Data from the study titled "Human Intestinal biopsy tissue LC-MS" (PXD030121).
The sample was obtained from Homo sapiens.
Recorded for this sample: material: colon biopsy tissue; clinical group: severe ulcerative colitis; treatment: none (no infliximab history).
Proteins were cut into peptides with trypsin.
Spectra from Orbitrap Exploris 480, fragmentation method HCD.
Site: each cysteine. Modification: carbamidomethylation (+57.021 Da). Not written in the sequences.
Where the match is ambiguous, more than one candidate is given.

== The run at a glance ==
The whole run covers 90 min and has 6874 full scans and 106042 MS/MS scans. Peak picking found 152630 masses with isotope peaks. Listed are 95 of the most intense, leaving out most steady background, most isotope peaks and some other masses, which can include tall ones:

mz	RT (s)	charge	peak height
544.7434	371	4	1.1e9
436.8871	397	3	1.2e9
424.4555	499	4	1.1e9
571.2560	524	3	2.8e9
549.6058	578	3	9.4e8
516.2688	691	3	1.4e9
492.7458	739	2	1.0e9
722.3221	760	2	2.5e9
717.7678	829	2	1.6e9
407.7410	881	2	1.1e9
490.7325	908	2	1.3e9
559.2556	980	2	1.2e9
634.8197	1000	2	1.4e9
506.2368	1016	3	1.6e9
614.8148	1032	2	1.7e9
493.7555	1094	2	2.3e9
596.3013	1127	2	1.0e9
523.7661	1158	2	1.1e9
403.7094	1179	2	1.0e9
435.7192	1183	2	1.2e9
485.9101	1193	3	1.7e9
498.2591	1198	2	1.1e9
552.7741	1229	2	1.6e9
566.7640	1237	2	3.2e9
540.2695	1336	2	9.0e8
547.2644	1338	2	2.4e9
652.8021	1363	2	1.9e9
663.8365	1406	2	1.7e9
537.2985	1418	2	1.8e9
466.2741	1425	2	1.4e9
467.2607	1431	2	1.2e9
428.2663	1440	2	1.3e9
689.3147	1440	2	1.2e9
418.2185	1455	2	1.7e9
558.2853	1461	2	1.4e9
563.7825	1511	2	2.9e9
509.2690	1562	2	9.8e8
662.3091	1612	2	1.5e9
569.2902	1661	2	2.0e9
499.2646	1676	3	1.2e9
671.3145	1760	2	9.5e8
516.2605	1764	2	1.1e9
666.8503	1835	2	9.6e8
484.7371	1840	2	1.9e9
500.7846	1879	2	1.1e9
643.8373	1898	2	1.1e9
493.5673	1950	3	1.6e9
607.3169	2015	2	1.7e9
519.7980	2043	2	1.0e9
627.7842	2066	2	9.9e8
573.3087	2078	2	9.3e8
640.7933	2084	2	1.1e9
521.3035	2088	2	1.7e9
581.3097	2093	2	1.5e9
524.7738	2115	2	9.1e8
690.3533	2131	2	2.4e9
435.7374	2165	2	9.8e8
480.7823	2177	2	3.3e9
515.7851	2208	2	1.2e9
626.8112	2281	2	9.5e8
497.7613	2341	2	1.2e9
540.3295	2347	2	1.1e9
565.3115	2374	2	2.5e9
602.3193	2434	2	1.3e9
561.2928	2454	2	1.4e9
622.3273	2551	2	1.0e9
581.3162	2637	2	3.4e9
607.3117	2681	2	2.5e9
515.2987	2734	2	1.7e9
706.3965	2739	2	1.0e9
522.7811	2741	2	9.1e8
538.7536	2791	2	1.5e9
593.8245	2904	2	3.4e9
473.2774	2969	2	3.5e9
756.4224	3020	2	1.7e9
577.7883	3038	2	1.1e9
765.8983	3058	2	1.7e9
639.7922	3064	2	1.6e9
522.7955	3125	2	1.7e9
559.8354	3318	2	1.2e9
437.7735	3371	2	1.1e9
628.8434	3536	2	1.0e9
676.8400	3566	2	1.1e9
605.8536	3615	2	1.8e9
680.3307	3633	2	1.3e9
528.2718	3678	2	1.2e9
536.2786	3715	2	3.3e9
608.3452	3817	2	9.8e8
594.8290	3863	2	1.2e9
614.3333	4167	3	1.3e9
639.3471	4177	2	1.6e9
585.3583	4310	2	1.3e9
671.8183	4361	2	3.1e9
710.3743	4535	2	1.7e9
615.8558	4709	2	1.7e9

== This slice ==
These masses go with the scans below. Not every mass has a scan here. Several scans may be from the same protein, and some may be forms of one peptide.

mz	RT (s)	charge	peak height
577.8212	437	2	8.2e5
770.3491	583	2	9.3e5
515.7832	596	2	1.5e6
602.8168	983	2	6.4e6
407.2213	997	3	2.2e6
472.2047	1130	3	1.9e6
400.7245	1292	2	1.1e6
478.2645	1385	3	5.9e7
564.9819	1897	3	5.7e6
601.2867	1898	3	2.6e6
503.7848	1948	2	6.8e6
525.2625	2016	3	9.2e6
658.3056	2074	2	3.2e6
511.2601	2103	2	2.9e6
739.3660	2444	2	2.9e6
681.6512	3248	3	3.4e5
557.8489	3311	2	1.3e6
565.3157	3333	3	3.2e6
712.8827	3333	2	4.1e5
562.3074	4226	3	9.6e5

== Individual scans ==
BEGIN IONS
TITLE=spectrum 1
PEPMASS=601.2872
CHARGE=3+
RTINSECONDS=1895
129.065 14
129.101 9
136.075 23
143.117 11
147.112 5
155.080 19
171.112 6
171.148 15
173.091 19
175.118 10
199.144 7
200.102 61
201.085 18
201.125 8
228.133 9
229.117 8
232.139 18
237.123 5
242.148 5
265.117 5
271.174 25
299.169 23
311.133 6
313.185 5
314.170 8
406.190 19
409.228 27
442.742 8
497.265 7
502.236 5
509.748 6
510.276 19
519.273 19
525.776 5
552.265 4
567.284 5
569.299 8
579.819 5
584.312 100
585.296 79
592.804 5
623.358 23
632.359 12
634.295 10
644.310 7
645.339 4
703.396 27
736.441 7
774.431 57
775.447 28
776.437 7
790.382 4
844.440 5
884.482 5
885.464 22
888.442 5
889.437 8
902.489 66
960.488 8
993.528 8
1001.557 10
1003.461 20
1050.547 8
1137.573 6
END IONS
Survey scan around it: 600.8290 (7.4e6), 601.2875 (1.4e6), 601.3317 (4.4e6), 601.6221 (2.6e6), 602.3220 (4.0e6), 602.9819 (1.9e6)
Explained peaks:
175.12	y1
409.23	y3
510.28	y4
623.36	y5
736.44	y6
993.53	y8
497.27	y8++
1050.55	y9
525.78	y9++
1137.57	y10
201.09	b2
173.09	a2
136.08	Y immonium
Proposed peptides:
1. AEYTEASGPCILTPHR	confident
Likely co-fragmented peptide: VVDLMAHMASK/2 at m/z 601.30, with y1 147.11, b2 199.14, b3 314.17, y6 644.31, y8 888.44, y9 1003.46

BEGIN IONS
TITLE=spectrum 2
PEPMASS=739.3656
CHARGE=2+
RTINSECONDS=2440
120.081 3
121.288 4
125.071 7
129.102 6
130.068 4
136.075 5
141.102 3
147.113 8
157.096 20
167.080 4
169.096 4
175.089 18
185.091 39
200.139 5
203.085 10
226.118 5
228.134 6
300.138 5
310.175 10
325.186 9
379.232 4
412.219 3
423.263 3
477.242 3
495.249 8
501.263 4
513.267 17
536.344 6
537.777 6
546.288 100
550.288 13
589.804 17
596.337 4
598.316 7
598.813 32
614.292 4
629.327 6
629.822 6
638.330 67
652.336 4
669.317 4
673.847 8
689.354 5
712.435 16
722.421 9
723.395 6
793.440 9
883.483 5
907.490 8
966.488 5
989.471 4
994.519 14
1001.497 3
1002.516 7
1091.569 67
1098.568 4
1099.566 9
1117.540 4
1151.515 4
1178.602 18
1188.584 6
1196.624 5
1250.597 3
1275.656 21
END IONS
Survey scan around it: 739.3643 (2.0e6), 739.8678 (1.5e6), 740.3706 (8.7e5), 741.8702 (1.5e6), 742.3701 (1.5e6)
Explained peaks:
147.11	y1
310.18	y2
423.26	y3
536.34	y4
793.44	y7
907.49	y8
994.52	y9
1091.57	y10
546.29	y10++
1178.60	y11
589.80	y11++
1275.66	y12
638.33	y12++
673.85	y13++
203.09	b2
300.14	b3
129.10	y1-H2O
537.78	y10-NH3++
629.33	y12-H2O++
629.82	y12-NH3++
175.09	a2
141.10	int. AP-CO
157.10	int. PS-CO
167.08	int. PS-H2O
169.10	int. AP
185.09	int. PS
136.08	Y immonium
Proposed peptides:
1. MAPSPSNGAELLYK	confident

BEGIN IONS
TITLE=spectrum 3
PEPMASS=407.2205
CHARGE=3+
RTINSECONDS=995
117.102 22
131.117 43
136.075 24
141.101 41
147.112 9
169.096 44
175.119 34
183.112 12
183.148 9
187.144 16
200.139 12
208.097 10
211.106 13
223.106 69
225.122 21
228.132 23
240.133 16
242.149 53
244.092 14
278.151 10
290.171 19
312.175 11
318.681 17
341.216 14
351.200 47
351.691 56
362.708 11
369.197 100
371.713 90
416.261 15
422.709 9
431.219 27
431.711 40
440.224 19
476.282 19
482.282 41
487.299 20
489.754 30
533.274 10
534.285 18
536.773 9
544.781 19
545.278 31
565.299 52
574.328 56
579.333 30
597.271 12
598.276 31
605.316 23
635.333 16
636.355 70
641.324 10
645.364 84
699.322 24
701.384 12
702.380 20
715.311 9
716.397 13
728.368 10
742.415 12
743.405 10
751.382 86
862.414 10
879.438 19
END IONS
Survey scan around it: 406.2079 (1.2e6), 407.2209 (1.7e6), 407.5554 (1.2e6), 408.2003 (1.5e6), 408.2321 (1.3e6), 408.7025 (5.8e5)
Explained peaks:
175.12	y1
312.18	y2
369.20	y3
482.28	y4
579.33	y5
290.17	y5++
636.36	y6
318.68	y6++
751.38	y7
879.44	y8
440.22	y8++
489.75	y9++
242.15	b2
341.22	b3
641.32	b6
862.41	y8-NH3
431.71	y8-NH3++
545.28	y10-NH3++
225.12	b2-NH3
Proposed peptides:
1. LQVQN(+0.98)GPIGHR	confident

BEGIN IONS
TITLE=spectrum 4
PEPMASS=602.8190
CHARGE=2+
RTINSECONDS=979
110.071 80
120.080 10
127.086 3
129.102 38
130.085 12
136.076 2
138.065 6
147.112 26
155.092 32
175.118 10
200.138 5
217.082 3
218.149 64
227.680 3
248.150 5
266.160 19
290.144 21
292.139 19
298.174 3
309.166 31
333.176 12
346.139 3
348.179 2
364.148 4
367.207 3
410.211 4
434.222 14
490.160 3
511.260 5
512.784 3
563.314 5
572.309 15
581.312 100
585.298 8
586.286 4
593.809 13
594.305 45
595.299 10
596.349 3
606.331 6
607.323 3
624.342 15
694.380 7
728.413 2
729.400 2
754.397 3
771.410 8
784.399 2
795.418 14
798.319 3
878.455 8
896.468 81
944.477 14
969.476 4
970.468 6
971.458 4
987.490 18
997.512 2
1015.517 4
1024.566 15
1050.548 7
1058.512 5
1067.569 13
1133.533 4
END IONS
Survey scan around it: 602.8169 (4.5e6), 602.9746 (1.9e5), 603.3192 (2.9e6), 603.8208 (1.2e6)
Explained peaks:
147.11	y1
218.15	y2
333.18	y3
434.22	y4
694.38	y6
795.42	y7
896.47	y8
1067.57	y9
309.17	b2
410.21	b3
511.26	b4
624.34	b5
771.41	b6
987.49	b8
1058.51	b9
129.10	y1-H2O
130.09	y1-NH3
200.14	y2-H2O
878.46	y8-H2O
1050.55	y9-NH3
292.14	b2-NH3
606.33	b5-H2O
969.48	b8-H2O
596.35	a5
593.81	precursor-H2O++
594.31	precursor-NH3++
217.08	int. TD
346.14	int. FTD-H2O
364.15	int. FTD
110.07	H immonium
120.08	F immonium
Proposed peptides:
1. HK(+43.01)TTIFTDAK	probable

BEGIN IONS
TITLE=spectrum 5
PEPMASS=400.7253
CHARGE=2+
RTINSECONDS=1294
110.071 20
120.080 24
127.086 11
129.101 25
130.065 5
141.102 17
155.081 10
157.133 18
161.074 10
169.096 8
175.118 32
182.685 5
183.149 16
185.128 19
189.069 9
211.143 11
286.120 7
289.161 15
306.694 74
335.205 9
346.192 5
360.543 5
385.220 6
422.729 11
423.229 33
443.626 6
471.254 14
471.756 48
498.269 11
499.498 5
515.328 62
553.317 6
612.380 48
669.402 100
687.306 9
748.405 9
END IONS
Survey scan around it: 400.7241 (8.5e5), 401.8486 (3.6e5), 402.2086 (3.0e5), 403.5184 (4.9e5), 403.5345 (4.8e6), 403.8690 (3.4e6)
Explained peaks:
175.12	y1
289.16	y2
515.33	y4
612.38	y5
306.69	y5++
669.40	y6
335.21	y6++
189.07	b2
286.12	b3
385.22	y3-NH3
161.07	a2
127.09	int. GP-CO
155.08	int. GP
183.15	int. PL-CO
211.14	int. PL
Proposed peptides:
1. MGPLINR	confident

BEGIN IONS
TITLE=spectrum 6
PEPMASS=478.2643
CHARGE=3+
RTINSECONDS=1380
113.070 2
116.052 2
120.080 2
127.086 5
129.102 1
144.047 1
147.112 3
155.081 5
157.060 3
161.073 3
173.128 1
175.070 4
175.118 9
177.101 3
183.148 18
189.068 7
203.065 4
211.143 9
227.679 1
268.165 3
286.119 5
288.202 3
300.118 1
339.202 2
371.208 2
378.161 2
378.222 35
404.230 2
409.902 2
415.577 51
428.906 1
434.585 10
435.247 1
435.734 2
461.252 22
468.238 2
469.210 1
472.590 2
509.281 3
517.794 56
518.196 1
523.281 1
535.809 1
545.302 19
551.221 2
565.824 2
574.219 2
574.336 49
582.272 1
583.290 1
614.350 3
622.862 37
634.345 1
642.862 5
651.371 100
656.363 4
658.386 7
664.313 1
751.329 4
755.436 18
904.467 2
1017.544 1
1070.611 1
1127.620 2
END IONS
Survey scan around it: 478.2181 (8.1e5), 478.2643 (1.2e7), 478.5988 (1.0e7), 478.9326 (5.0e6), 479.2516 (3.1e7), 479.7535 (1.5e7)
Relative to scan 5, the neutral mass is about 632.34 Da heavier. Shared peaks include scan 5's b2, b3 and y1. Shifted by that mass, divided by the ion's charge: that scan's y5++ to 622.86 (y10++ here), y6++ to 651.37 (y11++ here).
Explained peaks:
175.12	y1
404.23	y6++
461.25	y7++
517.79	y8++
574.34	y9++
622.86	y10++
415.58	y10+++
651.37	y11++
434.59	y11+++
189.07	b2
286.12	b3
904.47	y7-NH3
509.28	y8-NH3++
565.82	y9-NH3++
614.35	y10-NH3++
642.86	y11-NH3++
161.07	a2
472.59	precursor-NH3+++
127.09	int. GP-CO
155.08	int. GP
183.15	int. PL-CO
211.14	int. PL
268.17	int. GPL
Proposed peptides:
1. MGPLINRPHLER	confident

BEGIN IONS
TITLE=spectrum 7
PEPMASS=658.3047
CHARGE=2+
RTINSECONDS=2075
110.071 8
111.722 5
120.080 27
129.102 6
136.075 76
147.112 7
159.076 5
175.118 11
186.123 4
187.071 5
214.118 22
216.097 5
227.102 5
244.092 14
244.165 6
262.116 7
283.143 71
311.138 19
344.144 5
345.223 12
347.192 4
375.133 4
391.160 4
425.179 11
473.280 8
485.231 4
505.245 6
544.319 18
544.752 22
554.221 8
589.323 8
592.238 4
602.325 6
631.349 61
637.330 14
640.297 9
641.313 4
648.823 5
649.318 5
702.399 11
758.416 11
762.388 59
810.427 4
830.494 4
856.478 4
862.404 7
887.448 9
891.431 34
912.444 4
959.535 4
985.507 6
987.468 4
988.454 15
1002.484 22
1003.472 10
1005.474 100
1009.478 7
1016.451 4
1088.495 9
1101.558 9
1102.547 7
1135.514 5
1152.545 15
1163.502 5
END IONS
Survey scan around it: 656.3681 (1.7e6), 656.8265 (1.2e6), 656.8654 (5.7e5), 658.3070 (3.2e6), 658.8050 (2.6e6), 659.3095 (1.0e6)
Explained peaks:
175.12	y1
345.22	y3
473.28	y4
544.32	y5
631.35	y6
762.39	y7
891.43	y8
1005.47	y9
1152.55	y10
311.14	b2
425.18	b3
554.22	b4
987.47	y9-H2O
988.45	y9-NH3
1135.51	y10-NH3
283.14	a2
159.08	int. SA
216.10	int. NE-CO
244.09	int. NE
262.12	int. FN
375.13	int. NEM
391.16	int. FNE
120.08	F immonium
136.08	Y immonium
Proposed peptides:
1. YFNEMSAQGLR	confident

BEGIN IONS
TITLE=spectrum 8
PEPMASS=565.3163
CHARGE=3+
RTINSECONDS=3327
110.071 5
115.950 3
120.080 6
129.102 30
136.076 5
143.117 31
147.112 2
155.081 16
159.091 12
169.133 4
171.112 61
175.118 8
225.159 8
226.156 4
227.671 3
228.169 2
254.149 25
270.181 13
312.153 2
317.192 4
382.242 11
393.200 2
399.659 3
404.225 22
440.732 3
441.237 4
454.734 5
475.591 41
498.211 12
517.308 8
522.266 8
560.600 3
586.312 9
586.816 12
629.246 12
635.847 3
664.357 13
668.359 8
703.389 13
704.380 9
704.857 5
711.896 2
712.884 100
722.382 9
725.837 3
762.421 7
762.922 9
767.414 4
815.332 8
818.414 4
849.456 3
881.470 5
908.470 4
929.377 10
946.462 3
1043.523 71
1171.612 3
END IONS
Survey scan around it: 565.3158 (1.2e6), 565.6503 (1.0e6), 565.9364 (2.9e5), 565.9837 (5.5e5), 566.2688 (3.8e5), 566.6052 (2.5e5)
Explained peaks:
175.12	y1
317.19	y3
404.23	y4
517.31	y5
703.39	y6
818.41	y7
946.46	y8
1043.52	y9
522.27	y9++
1171.61	y10
586.31	y10++
635.85	y11++
664.36	y12++
712.88	y13++
475.59	y13+++
762.42	y14++
171.11	b2
270.18	b3
143.12	a2
155.08	int. PG
226.16	int. KP
228.17	int. VK
254.15	int. VPG
382.24	int. PGVK
159.09	W immonium
586.82	y10++ isotope
762.92	y14++ isotope
Proposed peptides:
1. AVVPGVKPQDWISAAR	confident

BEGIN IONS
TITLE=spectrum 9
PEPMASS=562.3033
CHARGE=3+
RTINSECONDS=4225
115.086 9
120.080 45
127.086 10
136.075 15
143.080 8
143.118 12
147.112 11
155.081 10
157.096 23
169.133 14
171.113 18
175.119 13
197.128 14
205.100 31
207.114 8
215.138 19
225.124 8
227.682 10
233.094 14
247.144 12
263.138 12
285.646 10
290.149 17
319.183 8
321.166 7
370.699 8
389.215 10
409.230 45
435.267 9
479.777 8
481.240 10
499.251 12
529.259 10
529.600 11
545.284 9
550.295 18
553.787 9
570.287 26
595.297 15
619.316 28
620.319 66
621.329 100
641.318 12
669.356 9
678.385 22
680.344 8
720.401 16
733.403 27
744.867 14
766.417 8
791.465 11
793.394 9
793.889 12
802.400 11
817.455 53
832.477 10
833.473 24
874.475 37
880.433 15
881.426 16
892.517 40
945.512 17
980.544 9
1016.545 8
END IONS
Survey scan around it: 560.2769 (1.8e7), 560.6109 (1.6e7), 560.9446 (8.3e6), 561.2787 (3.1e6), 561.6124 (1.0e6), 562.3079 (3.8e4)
Explained peaks:
175.12	y1
435.27	y3
550.30	y4
621.33	y5
720.40	y6
817.46	y7
409.23	y7++
874.48	y8
945.51	y9
1016.55	y10
171.11	b2
669.36	b8
143.12	a2
499.25	int. PGTATA
120.08	F immonium
Proposed peptides:
1. VAPGTATAAAGPVADLFR	confident

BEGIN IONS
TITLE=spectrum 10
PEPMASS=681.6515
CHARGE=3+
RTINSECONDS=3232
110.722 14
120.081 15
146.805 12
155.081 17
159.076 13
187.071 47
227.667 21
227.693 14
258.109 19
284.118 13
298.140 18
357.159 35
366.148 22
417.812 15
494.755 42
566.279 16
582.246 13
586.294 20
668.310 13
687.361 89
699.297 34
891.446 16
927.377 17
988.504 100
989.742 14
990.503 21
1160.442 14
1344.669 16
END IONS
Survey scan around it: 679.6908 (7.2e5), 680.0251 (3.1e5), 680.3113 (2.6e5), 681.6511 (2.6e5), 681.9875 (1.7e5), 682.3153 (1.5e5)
Explained peaks:
687.36	y6
891.45	y8
988.50	y9
494.76	y9++
1344.67	y12
187.07	b2
258.11	b3
699.30	b8
927.38	b10
159.08	a2
155.08	int. GP
298.14	int. PEA
357.16	int. PMQ
120.08	F immonium
Proposed peptides:
1. DAASGPEAPMQPGFPENLSK	probable

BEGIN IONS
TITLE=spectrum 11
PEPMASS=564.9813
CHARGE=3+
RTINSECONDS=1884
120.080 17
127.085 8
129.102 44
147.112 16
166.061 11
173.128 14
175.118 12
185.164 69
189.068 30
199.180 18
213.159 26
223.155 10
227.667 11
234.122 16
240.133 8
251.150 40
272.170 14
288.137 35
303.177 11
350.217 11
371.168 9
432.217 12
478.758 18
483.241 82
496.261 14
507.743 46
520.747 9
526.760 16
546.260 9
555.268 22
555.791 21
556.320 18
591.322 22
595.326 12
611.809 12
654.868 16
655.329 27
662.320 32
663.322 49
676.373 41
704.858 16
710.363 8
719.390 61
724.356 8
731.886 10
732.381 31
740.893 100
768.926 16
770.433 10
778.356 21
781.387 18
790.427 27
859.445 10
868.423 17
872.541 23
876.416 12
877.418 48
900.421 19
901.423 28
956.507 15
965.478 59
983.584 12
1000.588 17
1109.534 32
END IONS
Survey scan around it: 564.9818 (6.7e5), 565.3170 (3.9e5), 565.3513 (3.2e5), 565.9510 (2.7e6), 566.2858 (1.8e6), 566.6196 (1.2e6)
Explained peaks:
175.12	y1
303.18	y2
432.22	y3
591.32	y9++
676.37	y11++
740.89	y12++
790.43	y13++
213.16	b2
731.89	y12-H2O++
732.38	y12-NH3++
185.16	a2
Proposed peptides:
1. IVEGILK(+43.01)RPPDEQR	likely

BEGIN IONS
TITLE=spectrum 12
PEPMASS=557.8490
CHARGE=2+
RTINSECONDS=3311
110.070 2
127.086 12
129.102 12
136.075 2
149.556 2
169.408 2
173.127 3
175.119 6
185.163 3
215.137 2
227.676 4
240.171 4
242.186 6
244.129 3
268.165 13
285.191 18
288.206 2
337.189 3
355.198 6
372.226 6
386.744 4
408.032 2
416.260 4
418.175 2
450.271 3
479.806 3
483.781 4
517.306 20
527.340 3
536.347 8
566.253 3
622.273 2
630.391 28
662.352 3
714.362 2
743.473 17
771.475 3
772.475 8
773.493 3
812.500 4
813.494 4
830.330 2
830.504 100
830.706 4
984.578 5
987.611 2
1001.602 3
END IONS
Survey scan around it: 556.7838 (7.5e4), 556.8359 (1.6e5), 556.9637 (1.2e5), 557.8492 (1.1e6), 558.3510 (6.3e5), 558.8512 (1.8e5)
Explained peaks:
175.12	y1
288.21	y2
416.26	y3
517.31	y4
630.39	y5
743.47	y6
830.50	y7
1001.60	y8
285.19	b2
372.23	b3
812.50	y7-H2O
813.49	y7-NH3
984.58	y8-NH3
268.17	b2-NH3
355.20	b3-NH3
215.14	int. LT
Proposed peptides:
1. LK(+43.01)SLLTQLR	probable

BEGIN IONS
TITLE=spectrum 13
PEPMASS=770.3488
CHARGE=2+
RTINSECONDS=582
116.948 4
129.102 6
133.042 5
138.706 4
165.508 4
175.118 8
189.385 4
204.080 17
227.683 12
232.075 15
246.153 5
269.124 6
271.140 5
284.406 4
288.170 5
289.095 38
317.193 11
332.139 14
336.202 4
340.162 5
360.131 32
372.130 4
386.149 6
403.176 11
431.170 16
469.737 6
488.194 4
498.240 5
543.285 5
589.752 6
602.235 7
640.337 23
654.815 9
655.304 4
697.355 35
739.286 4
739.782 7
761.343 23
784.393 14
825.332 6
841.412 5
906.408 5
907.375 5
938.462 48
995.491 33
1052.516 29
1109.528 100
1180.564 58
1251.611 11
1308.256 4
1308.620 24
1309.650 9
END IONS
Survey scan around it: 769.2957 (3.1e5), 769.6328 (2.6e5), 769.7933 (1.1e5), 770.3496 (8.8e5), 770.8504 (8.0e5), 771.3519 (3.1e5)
Explained peaks:
175.12	y1
246.15	y2
317.19	y3
543.29	y5
640.34	y6
697.36	y7
784.39	y8
841.41	y9
938.46	y10
469.74	y10++
995.49	y11
498.24	y11++
1052.52	y12
1109.53	y13
1180.56	y14
1251.61	y15
1308.62	y16
654.82	y16++
232.08	b2
289.10	b3
360.13	b4
431.17	b5
488.19	b6
602.24	b8
825.33	b11-H2O
133.04	a1
204.08	a2
332.14	a4
403.18	a5
761.34	precursor-H2O++
269.12	int. GGGP
271.14	int. AGAA
Proposed peptides:
1. CAGAAGGGPGSGPPEAAR	confident

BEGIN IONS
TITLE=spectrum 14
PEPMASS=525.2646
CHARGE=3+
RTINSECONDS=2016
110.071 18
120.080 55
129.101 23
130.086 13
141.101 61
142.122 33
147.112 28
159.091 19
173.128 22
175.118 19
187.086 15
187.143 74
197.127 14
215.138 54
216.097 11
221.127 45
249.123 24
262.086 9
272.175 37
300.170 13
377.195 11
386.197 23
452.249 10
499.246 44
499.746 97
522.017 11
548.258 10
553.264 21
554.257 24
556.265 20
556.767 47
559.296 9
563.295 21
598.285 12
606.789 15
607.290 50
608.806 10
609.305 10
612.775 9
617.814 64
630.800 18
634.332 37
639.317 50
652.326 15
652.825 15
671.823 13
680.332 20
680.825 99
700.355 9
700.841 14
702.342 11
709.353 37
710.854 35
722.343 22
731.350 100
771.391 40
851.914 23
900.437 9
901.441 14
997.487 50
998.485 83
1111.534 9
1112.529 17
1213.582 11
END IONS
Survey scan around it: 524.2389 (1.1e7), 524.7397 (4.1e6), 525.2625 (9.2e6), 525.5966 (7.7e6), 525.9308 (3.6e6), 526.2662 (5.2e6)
Explained peaks:
175.12	y1
377.20	y3
563.30	y5
634.33	y6
771.39	y7
386.20	y7++
900.44	y8
997.49	y9
499.25	y9++
1111.53	y10
556.27	y10++
606.79	y11++
680.33	y12++
215.14	b2
598.29	y11-NH3++
722.34	y13-NH3++
197.13	b2-H2O
187.14	a2
110.07	H immonium
120.08	F immonium
Proposed peptides:
1. ITFTNPEHASVAMR	confident

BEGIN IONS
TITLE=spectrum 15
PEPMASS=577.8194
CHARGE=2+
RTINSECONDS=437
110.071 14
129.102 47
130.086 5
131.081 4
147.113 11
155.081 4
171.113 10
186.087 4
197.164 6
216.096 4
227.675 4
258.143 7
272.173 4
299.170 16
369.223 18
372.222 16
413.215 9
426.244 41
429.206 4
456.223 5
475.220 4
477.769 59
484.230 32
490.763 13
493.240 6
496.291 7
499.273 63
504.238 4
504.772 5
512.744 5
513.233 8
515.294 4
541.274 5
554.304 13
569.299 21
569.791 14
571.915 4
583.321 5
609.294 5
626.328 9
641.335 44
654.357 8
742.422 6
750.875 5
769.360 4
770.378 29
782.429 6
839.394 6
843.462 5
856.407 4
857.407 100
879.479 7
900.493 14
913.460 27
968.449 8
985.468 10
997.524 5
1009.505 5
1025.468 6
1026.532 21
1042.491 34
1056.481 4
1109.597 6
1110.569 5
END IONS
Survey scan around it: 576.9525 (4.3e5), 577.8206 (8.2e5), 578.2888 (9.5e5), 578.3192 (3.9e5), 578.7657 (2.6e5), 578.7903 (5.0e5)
Explained peaks:
147.11	y1
413.22	y3
541.27	y4
654.36	y5
782.43	y6
913.46	y7
1026.53	y8
742.42	b6
879.48	b7
504.77	b8++
129.10	y1-H2O
130.09	y1-NH3
258.14	y2-H2O
1009.51	y8-NH3
299.17	b5-NH3++
569.30	precursor-NH3++
110.07	H immonium
Proposed peptides:
1. KLMQLQHEK	confident

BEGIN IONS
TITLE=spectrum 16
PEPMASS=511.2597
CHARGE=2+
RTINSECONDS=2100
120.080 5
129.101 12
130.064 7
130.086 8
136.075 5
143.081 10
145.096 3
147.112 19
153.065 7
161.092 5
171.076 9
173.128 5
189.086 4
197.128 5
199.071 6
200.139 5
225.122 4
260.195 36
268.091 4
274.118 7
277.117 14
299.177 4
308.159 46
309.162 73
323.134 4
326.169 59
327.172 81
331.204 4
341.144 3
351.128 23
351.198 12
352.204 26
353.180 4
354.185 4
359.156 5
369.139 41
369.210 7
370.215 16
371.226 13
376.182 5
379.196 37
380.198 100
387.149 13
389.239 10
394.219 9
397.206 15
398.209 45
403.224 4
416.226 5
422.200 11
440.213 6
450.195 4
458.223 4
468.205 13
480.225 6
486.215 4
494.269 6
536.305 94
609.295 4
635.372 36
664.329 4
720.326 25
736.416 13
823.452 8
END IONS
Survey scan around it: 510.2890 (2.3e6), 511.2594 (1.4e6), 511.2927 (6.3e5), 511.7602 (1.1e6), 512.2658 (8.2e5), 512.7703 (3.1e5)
Explained peaks:
147.11	y1
260.20	y2
389.24	y3
536.31	y4
635.37	y5
736.42	y6
823.45	y7
199.07	b2
387.15	b4
486.22	b5
129.10	y1-H2O
130.09	y1-NH3
371.23	y3-H2O
403.22	y7-H2O++
268.09	b3-H2O
369.14	b4-H2O
468.21	b5-H2O
171.08	a2
359.16	a4
458.22	a5
376.18	int. VFE
120.08	F immonium
Proposed peptides:
1. (-18.01)-ESSTVFELK	likely

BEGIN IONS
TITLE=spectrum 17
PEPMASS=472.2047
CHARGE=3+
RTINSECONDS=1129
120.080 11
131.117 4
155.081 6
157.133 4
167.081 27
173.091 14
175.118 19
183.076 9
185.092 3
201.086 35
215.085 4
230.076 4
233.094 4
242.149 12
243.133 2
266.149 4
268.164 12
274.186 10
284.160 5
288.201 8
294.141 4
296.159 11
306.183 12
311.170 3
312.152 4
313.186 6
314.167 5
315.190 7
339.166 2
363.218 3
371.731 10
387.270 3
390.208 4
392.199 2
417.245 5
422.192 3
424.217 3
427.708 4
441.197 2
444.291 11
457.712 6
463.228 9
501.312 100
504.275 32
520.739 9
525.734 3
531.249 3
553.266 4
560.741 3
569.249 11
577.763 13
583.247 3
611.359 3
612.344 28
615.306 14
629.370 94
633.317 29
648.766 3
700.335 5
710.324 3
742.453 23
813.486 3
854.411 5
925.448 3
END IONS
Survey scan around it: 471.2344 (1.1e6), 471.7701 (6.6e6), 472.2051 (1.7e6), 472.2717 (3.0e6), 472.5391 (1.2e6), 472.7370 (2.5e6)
Explained peaks:
175.12	y1
390.21	y3
553.27	y4
700.34	y5
854.41	y7
427.71	y7++
925.45	y8
463.23	y8++
520.74	y9++
577.76	y10++
569.25	y10-NH3++
233.09	a2
120.08	F immonium
Proposed peptides:
1. EMNDAAT(-18.01)FYTNR	possible

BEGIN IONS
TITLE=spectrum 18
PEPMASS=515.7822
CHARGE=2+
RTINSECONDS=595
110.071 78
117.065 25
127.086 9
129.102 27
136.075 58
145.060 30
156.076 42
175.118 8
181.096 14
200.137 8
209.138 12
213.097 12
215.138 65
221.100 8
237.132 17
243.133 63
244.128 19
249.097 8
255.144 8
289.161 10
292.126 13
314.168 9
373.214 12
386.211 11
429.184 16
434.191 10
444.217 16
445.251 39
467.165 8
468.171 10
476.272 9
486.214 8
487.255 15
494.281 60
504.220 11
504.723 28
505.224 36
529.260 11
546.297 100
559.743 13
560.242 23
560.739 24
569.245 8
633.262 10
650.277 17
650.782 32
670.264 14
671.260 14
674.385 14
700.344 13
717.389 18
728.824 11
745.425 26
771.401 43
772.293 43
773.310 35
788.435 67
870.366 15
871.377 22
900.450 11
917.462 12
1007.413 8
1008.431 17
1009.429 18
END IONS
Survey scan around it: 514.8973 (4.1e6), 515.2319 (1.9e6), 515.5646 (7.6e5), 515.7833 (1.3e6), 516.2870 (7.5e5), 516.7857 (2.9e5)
Explained peaks:
175.12	y1
289.16	y2
445.25	y4
546.30	y5
717.39	y6
788.44	y7
917.46	y8
243.13	b2
314.17	b3
771.40	y7-NH3
386.21	y7-NH3++
900.45	y8-NH3
215.14	a2
Proposed peptides:
1. LEAK(+43.01)TGVNR	probable

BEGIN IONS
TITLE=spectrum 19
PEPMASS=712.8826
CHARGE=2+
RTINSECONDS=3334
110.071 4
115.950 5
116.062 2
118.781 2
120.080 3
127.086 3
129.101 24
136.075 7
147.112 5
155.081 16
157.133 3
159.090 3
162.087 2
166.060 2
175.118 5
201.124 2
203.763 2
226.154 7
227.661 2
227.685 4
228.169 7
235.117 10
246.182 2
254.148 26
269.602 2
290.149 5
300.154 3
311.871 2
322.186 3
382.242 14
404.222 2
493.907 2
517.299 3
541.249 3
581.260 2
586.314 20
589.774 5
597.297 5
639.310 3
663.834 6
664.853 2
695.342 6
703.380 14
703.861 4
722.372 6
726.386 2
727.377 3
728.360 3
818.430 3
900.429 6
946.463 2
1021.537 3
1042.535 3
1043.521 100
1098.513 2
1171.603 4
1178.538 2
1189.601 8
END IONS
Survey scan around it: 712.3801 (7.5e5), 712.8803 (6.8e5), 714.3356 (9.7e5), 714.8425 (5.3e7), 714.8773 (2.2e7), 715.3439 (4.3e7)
Against scan 8, this peptide measures about 269.18 Da lighter. The two peak together, so the shorter may have broken off the longer in the ion source. Recurring here: that scan's y1, y4, y5, y6, y8, y9, y10 and y10++.
Explained peaks:
175.12	y1
404.22	y4
517.30	y5
703.38	y6
946.46	y8
1043.52	y9
1171.60	y10
586.31	y10++
155.08	b2
254.15	b3
382.24	b4
722.37	b7
1021.54	b9
127.09	a2
226.15	a3
201.12	int. IS
228.17	int. VK
159.09	W immonium
Proposed peptides:
1. PGVKPQDWISAAR	confident

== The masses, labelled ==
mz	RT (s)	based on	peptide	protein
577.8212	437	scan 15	KLMQLQHEK	CCDC6
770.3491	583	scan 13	CAGAAGGGPGSGPPEAAR	REPS2
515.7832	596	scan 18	LEAK(+43.01)TGVNR	REEP5
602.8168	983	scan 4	HK(+43.01)TTIFTDAK	ELOB
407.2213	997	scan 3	LQVQN(+0.98)GPIGHR	SYNJ2BP
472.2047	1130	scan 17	EMNDAAT(-18.01)FYTNR (only a guess)	CAP2, if the peptide is right
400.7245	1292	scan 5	MGPLINR	ALDH9A1 (or a close relative)
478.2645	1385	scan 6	MGPLINRPHLER	ALDH9A1
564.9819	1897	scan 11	IVEGILK(+43.01)RPPDEQR (uncertain)	ELOB, if the peptide is right
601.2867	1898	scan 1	AEYTEASGPCILTPHR	ADO
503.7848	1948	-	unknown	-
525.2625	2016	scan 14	ITFTNPEHASVAMR	RBM3
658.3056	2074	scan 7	YFNEMSAQGLR	CCDC6
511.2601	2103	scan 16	(-18.01)-ESSTVFELK (uncertain)	ELOB, if the peptide is right
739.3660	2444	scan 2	MAPSPSNGAELLYK	REEP5
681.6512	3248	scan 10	DAASGPEAPMQPGFPENLSK	ADO
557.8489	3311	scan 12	LK(+43.01)SLLTQLR	ADO
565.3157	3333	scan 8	AVVPGVKPQDWISAAR	EMC7
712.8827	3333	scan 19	PGVKPQDWISAAR	EMC7
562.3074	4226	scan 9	VAPGTATAAAGPVADLFR	REPS2

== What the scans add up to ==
- Scans 1, 10 and 12: 3 peptides of 2-aminoethanethiol dioxygenase (ADO, Q96SZ5). These scans cover residues 34-62 and 174-189 of its 270 residues.
- Scans 2 and 18: 2 peptides of Receptor expression-enhancing protein 5 (REEP5, Q00765). These scans cover residues 26-34 and 125-138 of its 189 residues.
- Scans 5 and 6: 2 peptides of 4-trimethylaminobutyraldehyde dehydrogenase (ALDH9A1, P49189). These scans cover residues 327-338 of its 494 residues. 1 of the peptides could also come from a close relative.
- Scans 7 and 15: 2 peptides of Coiled-coil domain-containing protein 6 (CCDC6, Q16204). These scans cover residues 148-156 and 336-346 of its 474 residues.
- Scans 8 and 19: 2 peptides of Endoplasmic reticulum membrane protein complex subunit 7 (EMC7, Q9NPA0). These scans cover residues 51-66 of its 242 residues.
- Scans 9 and 13: 2 peptides of RalBP1-associated Eps domain-containing protein 2 (REPS2, Q8NFH8). These scans cover residues 45-80 of its 660 residues.